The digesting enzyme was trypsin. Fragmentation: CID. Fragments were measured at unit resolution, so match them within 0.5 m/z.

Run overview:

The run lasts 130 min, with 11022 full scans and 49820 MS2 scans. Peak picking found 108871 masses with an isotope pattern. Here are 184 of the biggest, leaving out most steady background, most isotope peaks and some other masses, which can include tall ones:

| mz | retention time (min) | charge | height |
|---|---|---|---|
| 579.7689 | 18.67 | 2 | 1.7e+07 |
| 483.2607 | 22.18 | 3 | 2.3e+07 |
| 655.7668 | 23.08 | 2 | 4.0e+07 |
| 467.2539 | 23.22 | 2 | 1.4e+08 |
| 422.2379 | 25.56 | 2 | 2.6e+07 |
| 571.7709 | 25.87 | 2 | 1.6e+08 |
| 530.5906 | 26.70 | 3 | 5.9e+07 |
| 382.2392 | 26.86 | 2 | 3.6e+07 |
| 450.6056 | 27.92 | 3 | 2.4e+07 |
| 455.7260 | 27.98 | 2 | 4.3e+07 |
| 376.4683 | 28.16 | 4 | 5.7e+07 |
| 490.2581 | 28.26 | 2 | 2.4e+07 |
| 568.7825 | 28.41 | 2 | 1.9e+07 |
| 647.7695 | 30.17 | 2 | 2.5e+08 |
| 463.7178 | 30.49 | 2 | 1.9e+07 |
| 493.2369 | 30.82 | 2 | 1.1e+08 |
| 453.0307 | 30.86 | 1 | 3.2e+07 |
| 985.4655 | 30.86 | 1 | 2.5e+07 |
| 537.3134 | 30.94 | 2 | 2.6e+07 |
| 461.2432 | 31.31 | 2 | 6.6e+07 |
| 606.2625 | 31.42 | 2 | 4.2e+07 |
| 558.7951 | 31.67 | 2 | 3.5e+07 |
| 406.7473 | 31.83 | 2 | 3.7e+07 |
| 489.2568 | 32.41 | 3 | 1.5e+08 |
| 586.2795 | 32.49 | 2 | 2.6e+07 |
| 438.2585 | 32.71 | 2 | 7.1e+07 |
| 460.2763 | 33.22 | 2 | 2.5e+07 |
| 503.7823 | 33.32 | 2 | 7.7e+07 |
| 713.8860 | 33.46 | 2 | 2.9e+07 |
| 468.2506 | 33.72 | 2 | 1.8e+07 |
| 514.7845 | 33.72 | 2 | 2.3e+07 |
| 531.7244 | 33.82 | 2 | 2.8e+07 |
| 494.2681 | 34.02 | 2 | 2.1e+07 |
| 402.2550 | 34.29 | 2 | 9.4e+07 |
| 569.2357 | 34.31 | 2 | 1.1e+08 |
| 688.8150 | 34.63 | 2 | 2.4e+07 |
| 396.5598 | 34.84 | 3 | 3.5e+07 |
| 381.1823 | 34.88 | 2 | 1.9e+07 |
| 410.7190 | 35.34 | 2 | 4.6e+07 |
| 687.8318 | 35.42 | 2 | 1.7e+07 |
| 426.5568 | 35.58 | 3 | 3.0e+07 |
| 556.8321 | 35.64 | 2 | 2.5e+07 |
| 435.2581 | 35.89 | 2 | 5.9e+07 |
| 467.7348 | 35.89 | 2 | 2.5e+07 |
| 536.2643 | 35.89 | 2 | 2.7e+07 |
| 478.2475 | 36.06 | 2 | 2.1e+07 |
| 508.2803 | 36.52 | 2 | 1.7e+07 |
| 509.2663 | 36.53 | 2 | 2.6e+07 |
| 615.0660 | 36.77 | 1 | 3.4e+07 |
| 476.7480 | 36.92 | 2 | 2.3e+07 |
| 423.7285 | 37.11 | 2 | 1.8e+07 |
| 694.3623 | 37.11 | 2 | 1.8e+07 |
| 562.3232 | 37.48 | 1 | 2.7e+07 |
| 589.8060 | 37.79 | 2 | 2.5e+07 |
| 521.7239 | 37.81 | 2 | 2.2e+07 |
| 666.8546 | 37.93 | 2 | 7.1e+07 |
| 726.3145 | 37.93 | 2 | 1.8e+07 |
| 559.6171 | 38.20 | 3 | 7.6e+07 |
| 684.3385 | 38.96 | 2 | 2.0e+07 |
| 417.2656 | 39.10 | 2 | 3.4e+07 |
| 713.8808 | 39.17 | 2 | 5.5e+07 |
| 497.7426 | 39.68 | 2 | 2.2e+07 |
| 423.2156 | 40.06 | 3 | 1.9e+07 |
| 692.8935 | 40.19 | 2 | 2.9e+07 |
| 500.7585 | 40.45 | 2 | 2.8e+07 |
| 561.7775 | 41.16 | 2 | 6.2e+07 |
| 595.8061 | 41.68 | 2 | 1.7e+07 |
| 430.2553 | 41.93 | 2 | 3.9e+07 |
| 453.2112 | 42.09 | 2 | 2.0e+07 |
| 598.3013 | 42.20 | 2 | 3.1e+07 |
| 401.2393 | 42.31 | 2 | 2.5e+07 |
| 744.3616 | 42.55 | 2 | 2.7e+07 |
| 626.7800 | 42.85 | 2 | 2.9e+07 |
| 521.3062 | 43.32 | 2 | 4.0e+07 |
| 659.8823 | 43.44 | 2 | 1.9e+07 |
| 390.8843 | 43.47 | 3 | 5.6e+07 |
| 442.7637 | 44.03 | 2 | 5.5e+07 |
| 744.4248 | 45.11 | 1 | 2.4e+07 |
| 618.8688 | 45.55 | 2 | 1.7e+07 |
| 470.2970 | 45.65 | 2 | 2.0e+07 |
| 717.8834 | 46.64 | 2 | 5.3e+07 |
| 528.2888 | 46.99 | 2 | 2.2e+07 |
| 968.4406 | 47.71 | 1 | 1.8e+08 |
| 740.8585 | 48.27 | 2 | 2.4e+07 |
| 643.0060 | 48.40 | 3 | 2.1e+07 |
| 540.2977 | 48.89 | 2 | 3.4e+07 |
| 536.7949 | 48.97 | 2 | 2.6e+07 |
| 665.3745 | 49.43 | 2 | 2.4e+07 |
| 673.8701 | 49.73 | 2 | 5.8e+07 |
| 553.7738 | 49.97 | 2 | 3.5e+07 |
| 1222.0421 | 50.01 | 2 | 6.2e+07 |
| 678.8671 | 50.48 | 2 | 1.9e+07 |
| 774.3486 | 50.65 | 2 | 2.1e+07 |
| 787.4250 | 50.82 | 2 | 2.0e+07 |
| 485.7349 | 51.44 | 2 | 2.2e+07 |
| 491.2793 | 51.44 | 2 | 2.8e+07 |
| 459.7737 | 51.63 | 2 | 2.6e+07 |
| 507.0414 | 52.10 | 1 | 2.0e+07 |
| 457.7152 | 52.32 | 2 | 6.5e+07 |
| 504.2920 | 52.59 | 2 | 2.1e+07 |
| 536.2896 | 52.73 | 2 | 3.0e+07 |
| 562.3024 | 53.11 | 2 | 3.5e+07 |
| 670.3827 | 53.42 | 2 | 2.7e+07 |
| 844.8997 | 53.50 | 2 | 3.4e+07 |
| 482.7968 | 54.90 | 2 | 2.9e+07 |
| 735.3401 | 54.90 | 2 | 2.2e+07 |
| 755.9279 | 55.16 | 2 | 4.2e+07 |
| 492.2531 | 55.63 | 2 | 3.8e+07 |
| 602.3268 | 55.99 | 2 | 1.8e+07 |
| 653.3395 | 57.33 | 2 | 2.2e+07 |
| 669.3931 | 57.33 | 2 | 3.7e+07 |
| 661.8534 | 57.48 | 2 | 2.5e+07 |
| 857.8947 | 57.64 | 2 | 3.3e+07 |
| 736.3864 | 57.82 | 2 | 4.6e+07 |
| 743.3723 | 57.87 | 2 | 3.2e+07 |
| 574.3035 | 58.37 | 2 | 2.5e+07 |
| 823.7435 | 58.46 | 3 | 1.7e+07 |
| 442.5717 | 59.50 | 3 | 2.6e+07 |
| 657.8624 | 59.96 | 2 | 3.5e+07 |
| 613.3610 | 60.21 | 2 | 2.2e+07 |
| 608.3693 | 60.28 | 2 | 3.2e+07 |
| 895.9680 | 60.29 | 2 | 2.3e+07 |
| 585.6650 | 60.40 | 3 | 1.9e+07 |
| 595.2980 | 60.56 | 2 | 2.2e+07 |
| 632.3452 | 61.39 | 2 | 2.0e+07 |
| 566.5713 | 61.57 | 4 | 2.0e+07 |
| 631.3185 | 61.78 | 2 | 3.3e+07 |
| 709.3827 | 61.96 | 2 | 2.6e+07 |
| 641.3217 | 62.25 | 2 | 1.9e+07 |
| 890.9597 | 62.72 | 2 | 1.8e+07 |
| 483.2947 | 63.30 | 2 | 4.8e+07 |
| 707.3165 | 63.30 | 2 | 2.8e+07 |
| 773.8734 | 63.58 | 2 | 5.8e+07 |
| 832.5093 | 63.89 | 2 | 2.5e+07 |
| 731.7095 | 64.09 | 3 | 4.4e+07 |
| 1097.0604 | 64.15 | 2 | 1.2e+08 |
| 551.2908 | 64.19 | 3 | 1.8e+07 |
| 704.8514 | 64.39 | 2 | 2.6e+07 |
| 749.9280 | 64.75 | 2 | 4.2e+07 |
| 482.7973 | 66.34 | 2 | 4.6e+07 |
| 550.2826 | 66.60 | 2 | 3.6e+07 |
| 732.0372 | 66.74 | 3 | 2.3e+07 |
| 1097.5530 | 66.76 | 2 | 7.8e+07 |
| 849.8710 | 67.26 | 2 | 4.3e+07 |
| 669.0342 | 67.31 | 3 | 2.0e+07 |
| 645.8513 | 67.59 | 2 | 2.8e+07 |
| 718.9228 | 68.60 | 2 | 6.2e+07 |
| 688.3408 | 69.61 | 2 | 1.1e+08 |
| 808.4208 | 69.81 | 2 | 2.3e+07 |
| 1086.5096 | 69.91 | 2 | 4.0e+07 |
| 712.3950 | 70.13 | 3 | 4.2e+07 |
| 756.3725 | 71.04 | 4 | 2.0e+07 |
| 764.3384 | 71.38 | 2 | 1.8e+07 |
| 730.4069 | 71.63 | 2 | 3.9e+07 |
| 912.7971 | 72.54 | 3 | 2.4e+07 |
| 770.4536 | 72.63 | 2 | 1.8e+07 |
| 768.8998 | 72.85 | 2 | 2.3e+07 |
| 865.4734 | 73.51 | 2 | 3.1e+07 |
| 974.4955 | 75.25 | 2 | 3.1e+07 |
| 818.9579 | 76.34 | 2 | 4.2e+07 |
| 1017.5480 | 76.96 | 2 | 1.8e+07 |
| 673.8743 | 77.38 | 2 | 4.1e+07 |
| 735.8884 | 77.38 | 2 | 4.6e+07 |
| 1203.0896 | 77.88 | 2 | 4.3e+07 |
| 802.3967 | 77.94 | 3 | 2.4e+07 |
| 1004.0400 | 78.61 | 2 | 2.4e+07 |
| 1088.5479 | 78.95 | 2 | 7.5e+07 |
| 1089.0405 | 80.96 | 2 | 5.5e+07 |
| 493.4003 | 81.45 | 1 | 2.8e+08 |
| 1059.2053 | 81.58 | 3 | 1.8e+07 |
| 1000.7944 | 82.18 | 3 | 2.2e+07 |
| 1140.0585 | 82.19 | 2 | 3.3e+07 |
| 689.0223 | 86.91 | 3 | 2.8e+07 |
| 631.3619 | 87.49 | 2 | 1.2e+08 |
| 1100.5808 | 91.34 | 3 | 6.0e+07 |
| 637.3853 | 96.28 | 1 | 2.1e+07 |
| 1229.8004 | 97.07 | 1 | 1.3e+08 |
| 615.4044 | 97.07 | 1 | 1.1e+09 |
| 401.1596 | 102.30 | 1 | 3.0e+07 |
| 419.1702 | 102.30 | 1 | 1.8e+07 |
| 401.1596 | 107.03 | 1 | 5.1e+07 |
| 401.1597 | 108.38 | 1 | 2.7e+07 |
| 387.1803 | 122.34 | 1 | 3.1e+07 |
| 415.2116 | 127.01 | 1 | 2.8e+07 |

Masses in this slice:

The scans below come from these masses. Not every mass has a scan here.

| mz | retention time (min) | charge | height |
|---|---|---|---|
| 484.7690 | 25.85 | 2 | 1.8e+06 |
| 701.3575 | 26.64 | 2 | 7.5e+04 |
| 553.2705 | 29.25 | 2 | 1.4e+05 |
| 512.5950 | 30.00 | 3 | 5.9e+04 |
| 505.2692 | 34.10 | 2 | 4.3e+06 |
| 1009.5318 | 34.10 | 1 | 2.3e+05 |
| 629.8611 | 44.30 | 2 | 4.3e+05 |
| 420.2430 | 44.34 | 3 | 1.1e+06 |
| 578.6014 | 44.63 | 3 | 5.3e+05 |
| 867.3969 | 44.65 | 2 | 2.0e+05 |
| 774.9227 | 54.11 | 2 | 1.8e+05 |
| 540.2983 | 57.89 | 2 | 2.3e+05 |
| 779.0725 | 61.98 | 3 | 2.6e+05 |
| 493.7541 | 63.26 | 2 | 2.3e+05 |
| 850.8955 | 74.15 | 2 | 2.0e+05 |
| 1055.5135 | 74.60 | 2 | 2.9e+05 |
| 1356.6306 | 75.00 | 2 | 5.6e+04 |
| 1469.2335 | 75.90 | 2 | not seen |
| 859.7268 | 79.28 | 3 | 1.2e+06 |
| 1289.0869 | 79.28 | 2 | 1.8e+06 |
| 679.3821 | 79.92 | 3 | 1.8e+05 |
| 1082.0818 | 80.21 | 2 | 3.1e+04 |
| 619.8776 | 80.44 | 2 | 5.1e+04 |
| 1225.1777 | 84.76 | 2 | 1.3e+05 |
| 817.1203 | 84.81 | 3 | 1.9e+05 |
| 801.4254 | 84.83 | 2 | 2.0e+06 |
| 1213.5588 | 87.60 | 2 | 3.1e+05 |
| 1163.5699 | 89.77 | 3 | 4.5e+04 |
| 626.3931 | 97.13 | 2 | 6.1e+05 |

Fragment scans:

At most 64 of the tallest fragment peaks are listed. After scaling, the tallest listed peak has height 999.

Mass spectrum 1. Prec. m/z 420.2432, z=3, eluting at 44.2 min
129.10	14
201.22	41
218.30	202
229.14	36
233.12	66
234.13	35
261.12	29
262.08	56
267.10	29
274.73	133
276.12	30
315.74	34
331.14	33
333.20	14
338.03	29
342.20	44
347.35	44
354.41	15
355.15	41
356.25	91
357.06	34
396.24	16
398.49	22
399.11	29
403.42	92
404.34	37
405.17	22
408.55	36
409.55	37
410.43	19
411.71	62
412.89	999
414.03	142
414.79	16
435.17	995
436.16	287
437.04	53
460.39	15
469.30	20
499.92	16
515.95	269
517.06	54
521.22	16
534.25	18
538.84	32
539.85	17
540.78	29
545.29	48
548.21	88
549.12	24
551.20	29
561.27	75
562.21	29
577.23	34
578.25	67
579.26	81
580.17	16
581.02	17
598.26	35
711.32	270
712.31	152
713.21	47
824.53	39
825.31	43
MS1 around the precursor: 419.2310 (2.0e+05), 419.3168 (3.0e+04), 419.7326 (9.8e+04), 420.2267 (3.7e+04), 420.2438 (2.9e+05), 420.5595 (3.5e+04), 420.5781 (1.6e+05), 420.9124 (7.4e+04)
Sequences that fit:
- DIKPGSIIPYR (confidence 0.99)
Peak annotations: y2 +YR 338.03; y3 +P 435.17; y3++ 218.30; y4 +I 548.21; y4++ 274.73; y5++ +I 331.14; y7++ +GS 403.42; y9++ +KP 515.95; b2 +DI 229.14; b6 598.26; b7 +I 711.32; b7++ 356.25; b8 +I 824.53; b8++ 412.89; y4 iso1 549.12; b7 iso1 712.31

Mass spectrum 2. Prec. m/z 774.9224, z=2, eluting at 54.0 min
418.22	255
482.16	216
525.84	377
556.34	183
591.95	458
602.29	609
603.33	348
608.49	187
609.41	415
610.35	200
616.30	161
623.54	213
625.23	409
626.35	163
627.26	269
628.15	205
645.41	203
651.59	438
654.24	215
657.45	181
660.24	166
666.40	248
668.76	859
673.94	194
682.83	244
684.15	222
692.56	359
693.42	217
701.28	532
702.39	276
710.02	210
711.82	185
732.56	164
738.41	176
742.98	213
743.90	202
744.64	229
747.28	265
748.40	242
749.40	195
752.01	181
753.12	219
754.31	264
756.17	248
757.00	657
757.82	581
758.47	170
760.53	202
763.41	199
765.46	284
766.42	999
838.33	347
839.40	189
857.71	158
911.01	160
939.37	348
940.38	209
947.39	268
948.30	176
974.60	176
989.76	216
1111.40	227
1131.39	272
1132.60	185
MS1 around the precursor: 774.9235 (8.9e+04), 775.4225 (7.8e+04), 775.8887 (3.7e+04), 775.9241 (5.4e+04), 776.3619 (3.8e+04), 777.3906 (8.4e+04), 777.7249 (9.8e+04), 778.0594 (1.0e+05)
Sequences that fit:
- (pyro)-QAIADQTHVALSLAK (confidence 0.99)
Peak annotations: y4 418.22; y6 +AL 602.29; y7 +V 701.28; y8 +H 838.33; y9 +T 939.37; y11++ +DQ 591.95; y12++ +A 627.26; b5 482.16; b9 947.39; b11 +AL 1131.39; y7 iso1 702.39; y8 iso1 839.40; y9 iso1 940.38; b9 iso1 948.30

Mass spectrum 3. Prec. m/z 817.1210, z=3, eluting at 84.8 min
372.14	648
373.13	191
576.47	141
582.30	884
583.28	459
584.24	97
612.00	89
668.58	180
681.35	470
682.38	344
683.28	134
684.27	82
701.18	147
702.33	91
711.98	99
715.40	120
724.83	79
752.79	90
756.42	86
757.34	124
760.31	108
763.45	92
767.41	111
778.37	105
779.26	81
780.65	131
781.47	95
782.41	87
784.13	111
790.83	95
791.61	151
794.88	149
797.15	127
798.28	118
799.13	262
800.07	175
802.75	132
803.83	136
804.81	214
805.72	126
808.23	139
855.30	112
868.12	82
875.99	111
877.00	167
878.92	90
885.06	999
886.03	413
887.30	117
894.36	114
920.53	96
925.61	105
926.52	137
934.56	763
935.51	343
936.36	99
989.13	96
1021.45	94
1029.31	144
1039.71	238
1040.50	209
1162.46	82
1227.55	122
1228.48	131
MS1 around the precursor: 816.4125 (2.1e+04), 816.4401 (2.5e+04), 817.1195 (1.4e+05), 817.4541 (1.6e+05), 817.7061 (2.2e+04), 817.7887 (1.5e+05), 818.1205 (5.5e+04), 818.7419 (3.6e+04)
Sequences that fit:
- TSTQVALNWLIAQENVVPIPGAK (confidence 0.90)
Peak annotations: y4 372.14; y6 +PI 582.30; y7 +V 681.35; y9 +NV 894.36; y11++ +QE 576.47; y12++ +A 612.00; y13++ +I 668.58; y14++ +L 724.83; b7 701.18; b11 1227.55; b14++ +AQE 778.37; b16++ +NV 885.06; b17++ +V 934.56; b19++ +PI 1039.71; y8-NH3 763.45; b17-H2O++ 925.61; y4 iso1 373.13

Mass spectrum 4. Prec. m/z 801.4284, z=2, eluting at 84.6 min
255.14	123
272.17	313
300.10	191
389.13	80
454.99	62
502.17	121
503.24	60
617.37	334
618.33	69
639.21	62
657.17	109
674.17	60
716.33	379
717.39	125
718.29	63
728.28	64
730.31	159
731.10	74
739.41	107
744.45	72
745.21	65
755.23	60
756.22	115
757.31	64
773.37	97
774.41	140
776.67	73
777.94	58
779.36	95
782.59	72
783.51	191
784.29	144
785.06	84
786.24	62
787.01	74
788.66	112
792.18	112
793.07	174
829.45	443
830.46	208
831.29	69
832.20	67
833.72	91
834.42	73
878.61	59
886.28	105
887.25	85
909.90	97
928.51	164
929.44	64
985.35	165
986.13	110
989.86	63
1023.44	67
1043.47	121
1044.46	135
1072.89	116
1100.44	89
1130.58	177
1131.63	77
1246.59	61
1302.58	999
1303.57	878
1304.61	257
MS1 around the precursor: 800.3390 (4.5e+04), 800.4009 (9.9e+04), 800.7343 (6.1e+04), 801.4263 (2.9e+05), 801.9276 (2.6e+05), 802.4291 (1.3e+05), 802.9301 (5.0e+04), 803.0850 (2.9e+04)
Sequences that fit:
- WIGDSDVIVDLLEK (confidence 0.99)
Peak annotations: y3 +LEK 389.13; y4 +L 502.17; y5 +D 617.37; y6 +V 716.33; y7 +I 829.45; y8 +V 928.51; y9 +D 1043.47; y10 +S 1130.58; y12 +GD 1302.58; b2 +WI 300.10; b6 674.17; b7 +V 773.37; b8 +I 886.28; b9 +V 985.35; b10 +D 1100.44; b6-NH3 657.17; b7-H2O 755.23; a2 272.17; precursor-H2O++ 792.18; y5 iso1 618.33; y6 iso1 717.39; y7 iso1 830.46; y8 iso1 929.44; y10 iso1 1131.63; y12 iso1 1303.57

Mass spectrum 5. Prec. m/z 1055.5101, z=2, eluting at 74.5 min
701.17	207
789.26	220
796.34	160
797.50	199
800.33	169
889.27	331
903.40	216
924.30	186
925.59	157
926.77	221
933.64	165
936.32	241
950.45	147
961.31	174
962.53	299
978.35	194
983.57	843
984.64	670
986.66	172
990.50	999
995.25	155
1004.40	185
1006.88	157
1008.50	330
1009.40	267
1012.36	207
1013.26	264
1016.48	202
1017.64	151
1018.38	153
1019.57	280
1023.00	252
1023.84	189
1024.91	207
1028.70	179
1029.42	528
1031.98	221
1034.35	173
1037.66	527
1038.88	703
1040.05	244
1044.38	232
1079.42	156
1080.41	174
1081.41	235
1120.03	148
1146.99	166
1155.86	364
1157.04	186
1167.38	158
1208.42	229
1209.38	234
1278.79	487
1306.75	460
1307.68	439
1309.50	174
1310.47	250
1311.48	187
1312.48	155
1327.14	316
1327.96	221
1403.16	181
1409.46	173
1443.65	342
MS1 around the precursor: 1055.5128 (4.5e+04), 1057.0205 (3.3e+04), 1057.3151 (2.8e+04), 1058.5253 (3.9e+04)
Sequences that fit: unassigned

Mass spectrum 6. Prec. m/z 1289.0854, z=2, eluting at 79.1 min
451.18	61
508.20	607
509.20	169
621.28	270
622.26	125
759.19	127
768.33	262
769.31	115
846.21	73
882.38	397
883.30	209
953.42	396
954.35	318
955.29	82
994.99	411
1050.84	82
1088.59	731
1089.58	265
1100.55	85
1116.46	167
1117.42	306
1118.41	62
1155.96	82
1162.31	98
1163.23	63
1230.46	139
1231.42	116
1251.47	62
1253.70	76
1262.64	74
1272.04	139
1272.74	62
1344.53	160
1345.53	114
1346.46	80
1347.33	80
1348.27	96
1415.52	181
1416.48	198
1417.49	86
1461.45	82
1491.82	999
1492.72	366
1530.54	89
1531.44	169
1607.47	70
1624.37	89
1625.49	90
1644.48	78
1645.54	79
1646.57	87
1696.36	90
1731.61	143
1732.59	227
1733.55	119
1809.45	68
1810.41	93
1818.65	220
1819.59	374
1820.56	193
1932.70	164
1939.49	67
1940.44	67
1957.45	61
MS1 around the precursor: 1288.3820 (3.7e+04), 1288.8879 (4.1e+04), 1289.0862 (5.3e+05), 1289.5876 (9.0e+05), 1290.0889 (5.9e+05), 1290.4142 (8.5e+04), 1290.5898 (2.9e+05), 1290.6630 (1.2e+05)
Sequences that fit:
- AGDTWDLSSNDANNYANFIGYIR (confidence 0.99)
Peak annotations: y3 +YIR 451.18; y4 +G 508.20; y5 +I 621.28; y6 +F 768.33; y7 +N 882.38; y8 +A 953.42; y9 +Y 1116.46; y10 +N 1230.46; y11 +N 1344.53; y12 +A 1415.52; y13 +D 1530.54; y15 +SN 1731.61; y16 +S 1818.65; y19++ +WDL 1117.42; y22++ +GDT 1253.70; b7 759.19; b8 +S 846.21; b11 +SND 1162.31; b13 +AN 1347.33; b14 +N 1461.45; b17 +YAN 1809.45; b15-NH3 1607.47; y4 iso1 509.20; y5 iso1 622.26; y6 iso1 769.31; y7 iso1 883.30; b11 iso1 1163.23; y10 iso1 1231.42; y11 iso1 1345.53; y12 iso1 1416.48; b17 iso1 1810.41

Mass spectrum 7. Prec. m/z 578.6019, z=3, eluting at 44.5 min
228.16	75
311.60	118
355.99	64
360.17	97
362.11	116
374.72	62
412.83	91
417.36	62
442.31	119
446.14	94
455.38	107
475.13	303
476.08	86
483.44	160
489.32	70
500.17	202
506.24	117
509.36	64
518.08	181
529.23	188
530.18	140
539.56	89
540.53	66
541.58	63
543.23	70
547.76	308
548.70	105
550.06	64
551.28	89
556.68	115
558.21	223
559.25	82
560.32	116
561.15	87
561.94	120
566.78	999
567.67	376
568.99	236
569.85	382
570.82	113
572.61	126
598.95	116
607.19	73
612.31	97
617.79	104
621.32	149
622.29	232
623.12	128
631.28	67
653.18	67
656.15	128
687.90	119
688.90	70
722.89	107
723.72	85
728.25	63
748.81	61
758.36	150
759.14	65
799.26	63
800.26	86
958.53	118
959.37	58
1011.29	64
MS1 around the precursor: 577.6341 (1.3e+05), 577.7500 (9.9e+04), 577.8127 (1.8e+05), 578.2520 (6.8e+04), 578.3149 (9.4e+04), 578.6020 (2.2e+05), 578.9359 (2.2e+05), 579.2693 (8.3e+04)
Sequences that fit:
- AFVEHYYTTFDANR (confidence 0.90)
Peak annotations: y3 +ANR 360.17; y4 +D 475.13; y5 +F 622.29; y5++ 311.60; y7++ +TT 412.83; y12++ 758.36; b8 1011.29; b9++ +T 556.68; b11++ +FD 687.90; y9-H2O++ 566.78; b9-H2O++ 547.76; b10-H2O++ 621.32; b8++ or y12+++ 506.24; precursor-H2O+++ 572.61; y4 iso1 476.08

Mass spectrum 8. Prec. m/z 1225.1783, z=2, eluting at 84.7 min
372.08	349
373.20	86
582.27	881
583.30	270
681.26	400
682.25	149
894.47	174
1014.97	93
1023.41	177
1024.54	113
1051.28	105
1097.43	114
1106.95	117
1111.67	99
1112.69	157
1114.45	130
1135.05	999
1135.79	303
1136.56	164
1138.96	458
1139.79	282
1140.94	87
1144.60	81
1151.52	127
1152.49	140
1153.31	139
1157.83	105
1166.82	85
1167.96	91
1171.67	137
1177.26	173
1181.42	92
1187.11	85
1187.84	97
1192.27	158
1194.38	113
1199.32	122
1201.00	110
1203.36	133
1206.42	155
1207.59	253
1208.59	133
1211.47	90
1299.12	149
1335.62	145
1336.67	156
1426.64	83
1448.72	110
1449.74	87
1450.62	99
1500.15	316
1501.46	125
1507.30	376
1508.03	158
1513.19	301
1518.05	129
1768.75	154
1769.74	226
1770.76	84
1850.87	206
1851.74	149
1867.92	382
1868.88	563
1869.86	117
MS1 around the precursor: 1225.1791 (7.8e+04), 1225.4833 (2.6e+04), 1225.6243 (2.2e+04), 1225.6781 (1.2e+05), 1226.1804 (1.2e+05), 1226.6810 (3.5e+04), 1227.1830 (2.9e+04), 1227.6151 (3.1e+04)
Same neutral mass as scan 3, in a different charge state and at about the same time. The peaks in common include scan 3's y4, y6, y7 and y9.
Sequences that fit:
- TSTQVALNWLIAQENVVPIPGAK (confidence 0.90)
Peak annotations: y4 372.08; y6 +PI 582.27; y7 +V 681.26; y9 +NV 894.47; y10 +E 1023.41; y11 +Q 1151.52; y13 +IA 1335.62; y14 +L 1448.72; b10 1114.45; b13 +IAQ 1426.64; b16 +ENV 1768.75; b17 +V 1867.92; b10-NH3 1097.43; b17-NH3 1850.87; y4 iso1 373.20; y6 iso1 583.30; y7 iso1 682.25; y10 iso1 1024.54; y14 iso1 1449.74; b17-NH3 iso1 1851.74

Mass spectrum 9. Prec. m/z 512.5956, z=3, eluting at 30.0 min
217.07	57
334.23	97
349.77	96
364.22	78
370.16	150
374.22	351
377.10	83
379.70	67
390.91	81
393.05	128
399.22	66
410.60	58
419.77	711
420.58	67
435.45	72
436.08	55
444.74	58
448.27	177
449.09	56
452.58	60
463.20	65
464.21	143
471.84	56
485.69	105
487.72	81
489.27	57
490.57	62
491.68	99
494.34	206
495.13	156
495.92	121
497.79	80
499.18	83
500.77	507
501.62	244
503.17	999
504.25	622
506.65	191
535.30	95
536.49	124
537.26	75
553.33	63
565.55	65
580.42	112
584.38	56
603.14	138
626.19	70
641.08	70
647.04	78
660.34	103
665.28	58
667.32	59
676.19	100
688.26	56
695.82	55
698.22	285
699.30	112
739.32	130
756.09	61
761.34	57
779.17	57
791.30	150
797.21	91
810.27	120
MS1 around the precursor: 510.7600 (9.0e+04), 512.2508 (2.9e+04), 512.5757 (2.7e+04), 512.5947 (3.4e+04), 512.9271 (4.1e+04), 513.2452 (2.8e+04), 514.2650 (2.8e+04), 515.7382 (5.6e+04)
Sequences that fit:
- RPGDAEIVYASTEK (confidence 0.99)
Peak annotations: y3 +TEK 377.10; y4 +S 464.21; y5 +A 535.30; y6 +Y 698.22; y6++ 349.77; y7 +V 797.21; y7++ 399.22; b6 626.19; b7 +I 739.32; b7++ 370.16; b8++ +V 419.77; b11++ +YAS 580.42; precursor-H2O+++ 506.65; y6 iso1 699.30

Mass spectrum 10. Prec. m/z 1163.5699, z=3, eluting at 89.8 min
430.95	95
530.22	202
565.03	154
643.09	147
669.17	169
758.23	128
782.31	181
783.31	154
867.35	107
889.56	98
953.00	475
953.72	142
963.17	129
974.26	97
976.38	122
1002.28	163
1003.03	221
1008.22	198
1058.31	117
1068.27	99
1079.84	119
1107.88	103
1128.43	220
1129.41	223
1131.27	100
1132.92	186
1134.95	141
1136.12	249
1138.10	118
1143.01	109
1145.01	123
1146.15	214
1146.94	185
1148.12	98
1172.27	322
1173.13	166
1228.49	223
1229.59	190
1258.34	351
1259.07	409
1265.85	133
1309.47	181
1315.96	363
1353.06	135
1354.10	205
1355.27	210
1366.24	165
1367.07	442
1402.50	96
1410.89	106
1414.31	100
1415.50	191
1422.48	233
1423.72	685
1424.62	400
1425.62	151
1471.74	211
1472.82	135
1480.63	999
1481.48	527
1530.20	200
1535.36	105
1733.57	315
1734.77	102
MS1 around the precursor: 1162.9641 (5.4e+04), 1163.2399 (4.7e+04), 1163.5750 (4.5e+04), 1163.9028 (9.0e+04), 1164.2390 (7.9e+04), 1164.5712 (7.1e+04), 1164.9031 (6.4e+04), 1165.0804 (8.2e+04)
Sequences that fit:
- DSDLVLDTDGDPLEVGSEYYIHAAMLPQVIGR (confidence 0.90)
Peak annotations: y7 782.31; y17++ 953.00; y21++ 1172.27; y23++ +GD 1258.34; y24++ +D 1315.96; y25++ +T 1366.24; y26++ +D 1423.72; y27++ +L 1480.63; y28++ +V 1530.20; b5 530.22; b7 +LD 758.23; b9 +TD 974.26; b25++ 1354.10; b26++ +L 1410.89; b11-H2O 1128.43; y6 or y18+++ 669.17

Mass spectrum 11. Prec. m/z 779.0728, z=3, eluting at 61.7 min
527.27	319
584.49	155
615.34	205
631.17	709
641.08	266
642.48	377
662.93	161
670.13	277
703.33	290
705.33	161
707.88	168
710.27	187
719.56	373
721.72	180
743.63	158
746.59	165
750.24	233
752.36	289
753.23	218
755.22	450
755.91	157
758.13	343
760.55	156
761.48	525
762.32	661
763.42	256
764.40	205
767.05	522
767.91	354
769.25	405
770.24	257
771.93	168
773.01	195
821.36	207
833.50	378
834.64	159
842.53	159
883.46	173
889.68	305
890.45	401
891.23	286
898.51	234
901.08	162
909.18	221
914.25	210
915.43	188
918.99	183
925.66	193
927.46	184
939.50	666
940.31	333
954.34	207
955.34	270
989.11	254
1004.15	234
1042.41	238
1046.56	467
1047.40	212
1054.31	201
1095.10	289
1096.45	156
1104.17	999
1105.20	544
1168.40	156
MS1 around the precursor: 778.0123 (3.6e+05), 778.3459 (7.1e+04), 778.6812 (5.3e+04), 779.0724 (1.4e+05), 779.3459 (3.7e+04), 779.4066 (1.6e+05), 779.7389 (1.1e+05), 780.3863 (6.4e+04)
Sequences that fit:
- KDDVVLVEGVLDSAKEEYAQK (confidence 0.99)
Peak annotations: y6 767.05; y10 1168.40; y11++ +L 641.08; y13++ +GV 719.56; y15++ +VE 833.50; y16++ +L 890.45; y17++ +V 939.50; y18++ +V 989.11; y19++ +D 1046.56; y20++ +D 1104.17; b6 670.13; b7 +V 769.25; b9 +EG 955.34; b10 +V 1054.31; b11++ or y10++ 584.49; b20++ or y20-H2O++ 1095.10; precursor-H2O+++ 773.01; b7 iso1 770.24

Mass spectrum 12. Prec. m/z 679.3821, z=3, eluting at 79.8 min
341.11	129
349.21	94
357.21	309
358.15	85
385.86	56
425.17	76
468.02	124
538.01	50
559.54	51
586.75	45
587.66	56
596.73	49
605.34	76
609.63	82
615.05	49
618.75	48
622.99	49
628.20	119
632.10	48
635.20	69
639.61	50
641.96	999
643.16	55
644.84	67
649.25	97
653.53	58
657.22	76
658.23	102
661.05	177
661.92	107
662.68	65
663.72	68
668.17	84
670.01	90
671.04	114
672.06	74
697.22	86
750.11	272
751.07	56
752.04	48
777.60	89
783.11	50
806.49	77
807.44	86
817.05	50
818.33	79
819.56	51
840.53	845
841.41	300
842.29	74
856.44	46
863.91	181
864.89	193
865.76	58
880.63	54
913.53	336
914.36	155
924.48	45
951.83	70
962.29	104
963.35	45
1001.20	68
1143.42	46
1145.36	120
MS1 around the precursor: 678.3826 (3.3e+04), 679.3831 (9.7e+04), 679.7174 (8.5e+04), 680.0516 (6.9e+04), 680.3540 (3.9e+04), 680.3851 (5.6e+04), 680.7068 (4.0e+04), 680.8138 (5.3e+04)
Sequences that fit:
- LPVDLPLFSEIDPKDPLK (confidence 0.99)
Peak annotations: y3 +PLK 357.21; y6 +PKD 697.22; y6++ 349.21; y11++ 644.84; y12+++ +L 468.02; y13++ +P 750.11; y14++ +L 806.49; y15++ +D 863.91; y16++ +V 913.53; y16+++ 609.63; y17++ +P 962.29; y17+++ 641.96; b4 425.17; b14++ 783.11; b15++ +D 840.53; y3 iso1 358.15

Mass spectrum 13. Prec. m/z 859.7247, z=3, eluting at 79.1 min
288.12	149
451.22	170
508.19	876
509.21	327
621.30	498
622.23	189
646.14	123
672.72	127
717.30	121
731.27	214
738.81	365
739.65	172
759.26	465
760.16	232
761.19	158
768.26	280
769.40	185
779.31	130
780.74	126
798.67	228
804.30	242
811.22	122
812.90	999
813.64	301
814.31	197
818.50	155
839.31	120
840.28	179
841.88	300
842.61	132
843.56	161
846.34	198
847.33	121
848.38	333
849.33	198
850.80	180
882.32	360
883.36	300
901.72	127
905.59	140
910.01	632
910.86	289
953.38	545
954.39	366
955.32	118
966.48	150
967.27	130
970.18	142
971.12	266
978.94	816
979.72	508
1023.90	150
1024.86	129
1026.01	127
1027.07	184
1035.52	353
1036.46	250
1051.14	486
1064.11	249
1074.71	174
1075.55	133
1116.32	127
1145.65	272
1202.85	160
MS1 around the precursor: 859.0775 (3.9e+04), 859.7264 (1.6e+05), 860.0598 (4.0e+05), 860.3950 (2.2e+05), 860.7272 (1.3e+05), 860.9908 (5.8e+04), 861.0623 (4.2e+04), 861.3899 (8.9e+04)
The same neutral mass as scan 6, in a different charge state and at about the same time. Shared peaks include scan 6's b7, b8, y3, y4, y5, y6, y7 and y8.
Sequences that fit:
- AGDTWDLSSNDANNYANFIGYIR (confidence 0.99)
Peak annotations: y2 +IR 288.12; y3 +Y 451.22; y4 +G 508.19; y5 +I 621.30; y6 +F 768.26; y7 +N 882.32; y8 +A 953.38; y11++ +NNY 672.72; y16++ 910.01; y17++ +L 966.48; y18++ +D 1023.90; b6 646.14; b7 +L 759.26; b8 +S 846.34; b15++ 812.90; b16++ +A 848.38; b17++ +N 905.59; b18++ +F 978.94; b19++ +I 1035.52; b20++ +G 1064.11; b21++ +Y 1145.65; b16-H2O++ 839.31; b14++ or a7 731.27; y4 iso1 509.21; y5 iso1 622.23; b7 iso1 760.16; b8 iso1 847.33; y8 iso1 954.39

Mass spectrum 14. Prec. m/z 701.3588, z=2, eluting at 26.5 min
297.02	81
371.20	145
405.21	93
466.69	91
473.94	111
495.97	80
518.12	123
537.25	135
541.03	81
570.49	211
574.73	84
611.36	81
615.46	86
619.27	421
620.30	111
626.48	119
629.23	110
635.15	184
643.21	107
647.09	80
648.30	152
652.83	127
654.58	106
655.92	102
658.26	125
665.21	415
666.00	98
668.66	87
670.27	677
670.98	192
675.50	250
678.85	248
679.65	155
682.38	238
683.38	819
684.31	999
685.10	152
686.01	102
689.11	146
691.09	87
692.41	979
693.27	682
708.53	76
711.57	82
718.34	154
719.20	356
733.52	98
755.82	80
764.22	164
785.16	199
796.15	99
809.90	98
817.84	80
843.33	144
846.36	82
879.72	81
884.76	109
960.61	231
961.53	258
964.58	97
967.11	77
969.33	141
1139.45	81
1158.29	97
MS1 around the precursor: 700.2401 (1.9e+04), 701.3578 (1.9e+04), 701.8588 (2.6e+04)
Sequences that fit:
- VADGVNQVTGNATR (confidence 0.90)
Peak annotations: y5 518.12; y6 +T 619.27; y7 +V 718.34; y8 +Q 846.36; y9 +N 960.61; b7 684.31; precursor-H2O++ 692.41; y6 iso1 620.30

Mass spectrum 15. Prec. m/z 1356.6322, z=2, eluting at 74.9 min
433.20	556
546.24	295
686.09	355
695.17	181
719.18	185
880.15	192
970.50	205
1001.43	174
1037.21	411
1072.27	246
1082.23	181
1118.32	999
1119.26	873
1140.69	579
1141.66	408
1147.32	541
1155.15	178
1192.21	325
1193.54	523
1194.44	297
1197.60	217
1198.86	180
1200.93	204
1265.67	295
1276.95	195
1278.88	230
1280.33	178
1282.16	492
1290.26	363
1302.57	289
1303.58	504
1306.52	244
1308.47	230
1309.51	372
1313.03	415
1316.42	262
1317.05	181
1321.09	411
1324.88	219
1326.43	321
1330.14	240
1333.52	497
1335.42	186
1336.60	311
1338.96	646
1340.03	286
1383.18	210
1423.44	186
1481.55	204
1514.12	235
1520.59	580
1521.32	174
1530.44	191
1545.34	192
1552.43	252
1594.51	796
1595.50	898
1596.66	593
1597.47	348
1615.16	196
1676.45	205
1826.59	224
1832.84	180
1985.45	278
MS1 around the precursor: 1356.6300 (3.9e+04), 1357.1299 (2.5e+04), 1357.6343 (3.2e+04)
Sequences that fit:
- C(cam)VAHLIGEGVGVC(cam)ELPAGDTMLPGEM (confidence 0.90)
Peak annotations: y4 433.20; y5 +L 546.24; y11 1118.32; y14 +C(cam)EL 1520.59; y16 +GV 1676.45; y18 +GV 1832.84; y25++ 1276.95; b8 880.15; b14 1481.55; b15 +L 1594.51; b22++ 1140.69; b25++ +PGE 1282.16; y11 iso1 1119.26; b15 iso1 1595.50

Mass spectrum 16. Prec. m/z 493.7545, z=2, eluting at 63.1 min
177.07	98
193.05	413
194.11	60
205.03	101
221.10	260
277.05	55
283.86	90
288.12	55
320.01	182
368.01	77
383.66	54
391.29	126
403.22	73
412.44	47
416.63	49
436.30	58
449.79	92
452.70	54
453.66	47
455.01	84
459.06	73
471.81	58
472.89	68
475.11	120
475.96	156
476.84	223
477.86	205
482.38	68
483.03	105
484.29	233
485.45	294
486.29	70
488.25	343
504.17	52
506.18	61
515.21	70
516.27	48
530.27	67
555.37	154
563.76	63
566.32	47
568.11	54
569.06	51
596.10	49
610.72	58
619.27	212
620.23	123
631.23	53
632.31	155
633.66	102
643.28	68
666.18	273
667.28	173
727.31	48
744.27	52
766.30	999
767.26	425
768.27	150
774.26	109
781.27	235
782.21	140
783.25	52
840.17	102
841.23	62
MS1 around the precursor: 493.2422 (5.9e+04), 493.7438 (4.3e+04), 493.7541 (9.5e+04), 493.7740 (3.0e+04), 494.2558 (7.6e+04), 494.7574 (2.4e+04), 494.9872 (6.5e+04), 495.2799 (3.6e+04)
Sequences that fit:
- GYFDLMIK (confidence 0.99)
Peak annotations: y3 +MIK 391.29; y4 +L 504.17; y5 +D 619.27; y6 +F 766.30; y6++ 383.66; b2 +GY 221.10; b3 +F 368.01; b4 +D 483.03; b5 +L 596.10; b6 +M 727.31; b7 +I 840.17; a2 193.05; y6 iso1 767.26; b7 iso1 841.23

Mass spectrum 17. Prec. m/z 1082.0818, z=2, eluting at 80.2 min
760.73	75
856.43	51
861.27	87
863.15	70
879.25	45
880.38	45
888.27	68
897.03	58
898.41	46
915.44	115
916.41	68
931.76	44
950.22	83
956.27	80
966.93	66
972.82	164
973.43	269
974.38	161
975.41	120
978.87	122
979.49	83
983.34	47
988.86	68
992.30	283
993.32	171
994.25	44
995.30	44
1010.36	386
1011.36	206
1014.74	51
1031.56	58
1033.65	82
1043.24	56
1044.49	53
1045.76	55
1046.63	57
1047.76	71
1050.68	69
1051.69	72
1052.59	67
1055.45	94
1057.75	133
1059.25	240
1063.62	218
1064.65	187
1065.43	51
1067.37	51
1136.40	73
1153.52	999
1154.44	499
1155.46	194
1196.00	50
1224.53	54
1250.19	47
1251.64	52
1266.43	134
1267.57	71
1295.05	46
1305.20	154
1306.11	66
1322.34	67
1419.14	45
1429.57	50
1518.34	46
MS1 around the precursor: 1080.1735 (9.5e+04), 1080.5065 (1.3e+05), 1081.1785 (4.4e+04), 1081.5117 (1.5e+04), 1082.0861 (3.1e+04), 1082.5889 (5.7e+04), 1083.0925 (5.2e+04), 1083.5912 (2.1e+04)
Sequences that fit: none found

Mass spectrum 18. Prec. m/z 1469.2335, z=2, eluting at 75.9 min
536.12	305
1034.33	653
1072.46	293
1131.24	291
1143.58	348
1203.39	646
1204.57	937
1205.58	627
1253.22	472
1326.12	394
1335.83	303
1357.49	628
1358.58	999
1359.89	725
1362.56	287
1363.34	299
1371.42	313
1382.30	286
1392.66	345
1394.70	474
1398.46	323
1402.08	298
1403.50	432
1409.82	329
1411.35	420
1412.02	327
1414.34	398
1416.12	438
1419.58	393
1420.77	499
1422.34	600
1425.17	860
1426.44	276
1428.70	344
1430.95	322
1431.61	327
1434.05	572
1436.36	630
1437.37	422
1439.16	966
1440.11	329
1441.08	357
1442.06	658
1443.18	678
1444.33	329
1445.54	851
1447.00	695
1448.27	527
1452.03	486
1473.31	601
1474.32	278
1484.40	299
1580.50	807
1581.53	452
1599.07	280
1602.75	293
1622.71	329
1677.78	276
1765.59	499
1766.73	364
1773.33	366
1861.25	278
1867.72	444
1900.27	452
Sequences that fit:
- VIENANVIM(ox)ATYEDPLLGDVQVYPEK isolated at M+1 (confidence 0.30)
- none of these (confidence 0.70)
Peak annotations: y4 536.12; y9 1034.33; y12 +PLL 1357.49; y24++ 1362.56; b12 1335.83

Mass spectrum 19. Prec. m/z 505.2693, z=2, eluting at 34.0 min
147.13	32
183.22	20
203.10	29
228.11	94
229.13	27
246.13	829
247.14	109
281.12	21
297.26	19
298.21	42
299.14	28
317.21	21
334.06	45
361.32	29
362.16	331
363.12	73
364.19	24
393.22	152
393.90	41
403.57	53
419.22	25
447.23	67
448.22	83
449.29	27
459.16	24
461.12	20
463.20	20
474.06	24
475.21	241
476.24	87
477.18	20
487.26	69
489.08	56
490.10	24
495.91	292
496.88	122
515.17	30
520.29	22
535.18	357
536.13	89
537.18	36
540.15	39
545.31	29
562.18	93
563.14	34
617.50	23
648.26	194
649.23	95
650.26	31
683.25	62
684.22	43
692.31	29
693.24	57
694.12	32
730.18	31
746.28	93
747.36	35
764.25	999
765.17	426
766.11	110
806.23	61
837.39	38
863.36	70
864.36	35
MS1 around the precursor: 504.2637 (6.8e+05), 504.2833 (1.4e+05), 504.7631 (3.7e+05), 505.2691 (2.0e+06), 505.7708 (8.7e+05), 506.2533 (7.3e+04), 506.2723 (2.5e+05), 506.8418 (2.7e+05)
Sequences that fit:
- (pyro)-QIHLSSDVK (confidence 0.99)
Peak annotations: y1 +K 147.13; y2 +V 246.13; y4 +SD 448.22; y5 +S 535.18; y6 +L 648.26; y7++ +H 393.22; b3 +(pyro)-QIH 362.16; b4 +L 475.21; b5 +S 562.18; b7 +SD 764.25; b8 +V 863.36; y2-H2O 228.11; b7-H2O 746.28; a3 334.06; a4 447.23; b3 iso1 363.12; y4 iso1 449.29; b4 iso1 476.24; y5 iso1 536.13; b5 iso1 563.14; b7 iso1 765.17; b8 iso1 864.36

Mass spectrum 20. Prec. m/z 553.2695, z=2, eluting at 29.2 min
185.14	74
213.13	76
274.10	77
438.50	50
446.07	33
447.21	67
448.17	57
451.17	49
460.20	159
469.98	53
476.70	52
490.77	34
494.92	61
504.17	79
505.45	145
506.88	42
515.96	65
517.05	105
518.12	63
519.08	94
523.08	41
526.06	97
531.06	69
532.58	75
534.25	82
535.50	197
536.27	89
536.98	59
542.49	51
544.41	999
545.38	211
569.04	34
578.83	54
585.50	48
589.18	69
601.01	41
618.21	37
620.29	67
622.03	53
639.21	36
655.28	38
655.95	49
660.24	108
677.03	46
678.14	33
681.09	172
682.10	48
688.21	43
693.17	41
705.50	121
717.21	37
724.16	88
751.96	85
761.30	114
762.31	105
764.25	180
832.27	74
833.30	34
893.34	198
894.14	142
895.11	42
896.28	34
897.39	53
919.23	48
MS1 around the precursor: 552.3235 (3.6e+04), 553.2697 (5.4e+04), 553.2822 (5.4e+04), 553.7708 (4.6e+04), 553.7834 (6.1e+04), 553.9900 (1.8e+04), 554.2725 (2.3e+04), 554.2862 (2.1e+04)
Sequences that fit: none found

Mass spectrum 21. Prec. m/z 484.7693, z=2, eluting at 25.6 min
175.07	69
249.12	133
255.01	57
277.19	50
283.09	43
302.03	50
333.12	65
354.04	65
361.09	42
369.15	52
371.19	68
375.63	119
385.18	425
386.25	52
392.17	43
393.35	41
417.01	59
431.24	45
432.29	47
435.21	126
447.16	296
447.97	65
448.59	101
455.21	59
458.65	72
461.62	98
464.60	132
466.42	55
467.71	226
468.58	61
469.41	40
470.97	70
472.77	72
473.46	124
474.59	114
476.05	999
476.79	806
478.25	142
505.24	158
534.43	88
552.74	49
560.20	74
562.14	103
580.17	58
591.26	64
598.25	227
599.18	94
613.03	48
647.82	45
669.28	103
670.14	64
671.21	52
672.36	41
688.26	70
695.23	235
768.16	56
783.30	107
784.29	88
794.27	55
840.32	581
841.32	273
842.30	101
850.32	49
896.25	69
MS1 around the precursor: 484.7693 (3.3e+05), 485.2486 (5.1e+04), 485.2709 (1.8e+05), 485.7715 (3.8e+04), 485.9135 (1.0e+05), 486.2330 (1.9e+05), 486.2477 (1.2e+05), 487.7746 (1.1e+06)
Sequences that fit:
- KGNAYFLR (confidence 0.85)
- KGNAYFIR (confidence 0.15)
These differ only by I and L, which have the same mass.
Peak annotations for the leading candidate: y1 +R 175.07; y3 +FL 435.21; y4 +Y 598.25; y5 +A 669.28; y6 +N 783.30; y6++ 392.17; y7 +G 840.32; b4 371.19; b7 +YFL 794.27; b3-NH3 283.09; b4-NH3 354.04; precursor-H2O++ 476.05; y4 iso1 599.18; y7 iso1 841.32

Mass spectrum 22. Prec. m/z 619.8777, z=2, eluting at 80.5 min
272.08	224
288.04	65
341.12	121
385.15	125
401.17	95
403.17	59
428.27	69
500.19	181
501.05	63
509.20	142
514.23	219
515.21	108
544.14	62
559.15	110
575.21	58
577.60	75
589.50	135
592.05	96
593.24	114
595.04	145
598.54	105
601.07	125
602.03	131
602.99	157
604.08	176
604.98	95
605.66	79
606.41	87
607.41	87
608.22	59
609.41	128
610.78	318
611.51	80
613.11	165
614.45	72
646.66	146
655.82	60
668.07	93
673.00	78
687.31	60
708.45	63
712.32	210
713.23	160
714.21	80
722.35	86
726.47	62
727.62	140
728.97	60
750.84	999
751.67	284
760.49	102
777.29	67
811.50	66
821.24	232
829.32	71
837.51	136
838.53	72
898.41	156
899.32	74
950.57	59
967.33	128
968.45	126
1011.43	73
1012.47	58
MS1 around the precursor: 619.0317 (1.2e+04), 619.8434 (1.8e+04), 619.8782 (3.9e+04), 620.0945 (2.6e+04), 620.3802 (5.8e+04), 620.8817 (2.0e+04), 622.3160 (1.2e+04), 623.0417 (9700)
Sequences that fit:
- NLLSVVLDIPR (confidence 0.99)
Peak annotations: y2 +PR 272.08; y3 +I 385.15; y4 +D 500.19; y6 +VL 712.32; y7 +V 811.50; y8 +S 898.41; y9 +L 1011.43; b3 +NLL 341.12; b4 +S 428.27; b5-H2O 509.20; b7-NH3 722.35; b9-NH3 950.57; precursor-H2O++ 610.78; y4 iso1 501.05; y8 iso1 899.32; y9 iso1 1012.47

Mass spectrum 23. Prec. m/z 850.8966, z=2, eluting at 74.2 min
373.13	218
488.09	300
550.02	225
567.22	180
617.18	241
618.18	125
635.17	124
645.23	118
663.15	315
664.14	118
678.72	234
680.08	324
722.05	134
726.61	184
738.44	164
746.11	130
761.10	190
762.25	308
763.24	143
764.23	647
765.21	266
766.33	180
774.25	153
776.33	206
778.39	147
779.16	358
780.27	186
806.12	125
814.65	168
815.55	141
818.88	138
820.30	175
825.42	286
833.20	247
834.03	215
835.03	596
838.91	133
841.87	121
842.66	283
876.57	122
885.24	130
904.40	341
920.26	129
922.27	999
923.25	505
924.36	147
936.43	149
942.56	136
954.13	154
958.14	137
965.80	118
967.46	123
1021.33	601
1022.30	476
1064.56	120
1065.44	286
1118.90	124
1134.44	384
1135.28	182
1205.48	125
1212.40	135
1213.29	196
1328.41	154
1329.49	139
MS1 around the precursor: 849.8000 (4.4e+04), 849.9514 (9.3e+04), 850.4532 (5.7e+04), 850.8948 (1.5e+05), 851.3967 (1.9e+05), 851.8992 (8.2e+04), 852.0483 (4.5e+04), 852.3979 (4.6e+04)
Sequences that fit:
- SYMNAIVSAFEDPEK (confidence 0.99)
Peak annotations: y3 +PEK 373.13; y4 +D 488.09; y5 +E 617.18; y6 +F 764.23; y8 +SA 922.27; y9 +V 1021.33; y10 +I 1134.44; y11 +A 1205.48; b5 567.22; b6 +I 680.08; b7 +V 779.16; b11 1213.29; b12 +D 1328.41; b5-NH3 550.02; b6-NH3 663.15; b7-NH3 762.25; b9-NH3 920.26; precursor-H2O++ 841.87; y5 iso1 618.18; b6-NH3 iso1 664.14; b7-NH3 iso1 763.24; y6 iso1 765.21; b7 iso1 780.27; y8 iso1 923.25; y9 iso1 1022.30; y10 iso1 1135.28; b12 iso1 1329.49

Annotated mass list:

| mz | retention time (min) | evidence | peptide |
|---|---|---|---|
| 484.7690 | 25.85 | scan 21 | KGNAYFLR |
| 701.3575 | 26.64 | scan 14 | VADGVNQVTGNATR |
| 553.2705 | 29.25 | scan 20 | not assigned |
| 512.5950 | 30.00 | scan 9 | RPGDAEIVYASTEK |
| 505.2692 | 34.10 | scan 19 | (pyro)-QIHLSSDVK |
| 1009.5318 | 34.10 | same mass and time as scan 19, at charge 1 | (pyro)-QIHLSSDVK |
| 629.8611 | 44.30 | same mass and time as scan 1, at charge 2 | DIKPGSIIPYR |
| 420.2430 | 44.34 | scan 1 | DIKPGSIIPYR |
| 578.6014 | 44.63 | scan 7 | AFVEHYYTTFDANR |
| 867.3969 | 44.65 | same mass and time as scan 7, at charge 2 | AFVEHYYTTFDANR |
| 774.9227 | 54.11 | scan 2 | (pyro)-QAIADQTHVALSLAK |
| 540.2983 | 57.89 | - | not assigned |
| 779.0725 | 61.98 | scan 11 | KDDVVLVEGVLDSAKEEYAQK |
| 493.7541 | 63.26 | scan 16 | GYFDLMIK |
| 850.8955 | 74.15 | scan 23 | SYMNAIVSAFEDPEK |
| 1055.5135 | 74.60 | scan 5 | not assigned |
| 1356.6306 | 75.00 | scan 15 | C(cam)VAHLIGEGVGVC(cam)ELPAGDTMLPGEM |
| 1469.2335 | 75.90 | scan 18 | VIENANVIM(ox)ATYEDPLLGDVQVYPEK isolated at M+1 (only a guess) |
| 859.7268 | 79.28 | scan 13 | AGDTWDLSSNDANNYANFIGYIR |
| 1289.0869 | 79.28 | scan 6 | AGDTWDLSSNDANNYANFIGYIR |
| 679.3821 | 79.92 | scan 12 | LPVDLPLFSEIDPKDPLK |
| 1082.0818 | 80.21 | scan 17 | not assigned |
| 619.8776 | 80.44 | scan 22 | NLLSVVLDIPR |
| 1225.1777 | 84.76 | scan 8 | TSTQVALNWLIAQENVVPIPGAK |
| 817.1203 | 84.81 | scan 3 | TSTQVALNWLIAQENVVPIPGAK |
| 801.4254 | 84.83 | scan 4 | WIGDSDVIVDLLEK |
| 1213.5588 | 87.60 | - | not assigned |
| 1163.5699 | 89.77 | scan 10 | DSDLVLDTDGDPLEVGSEYYIHAAMLPQVIGR |
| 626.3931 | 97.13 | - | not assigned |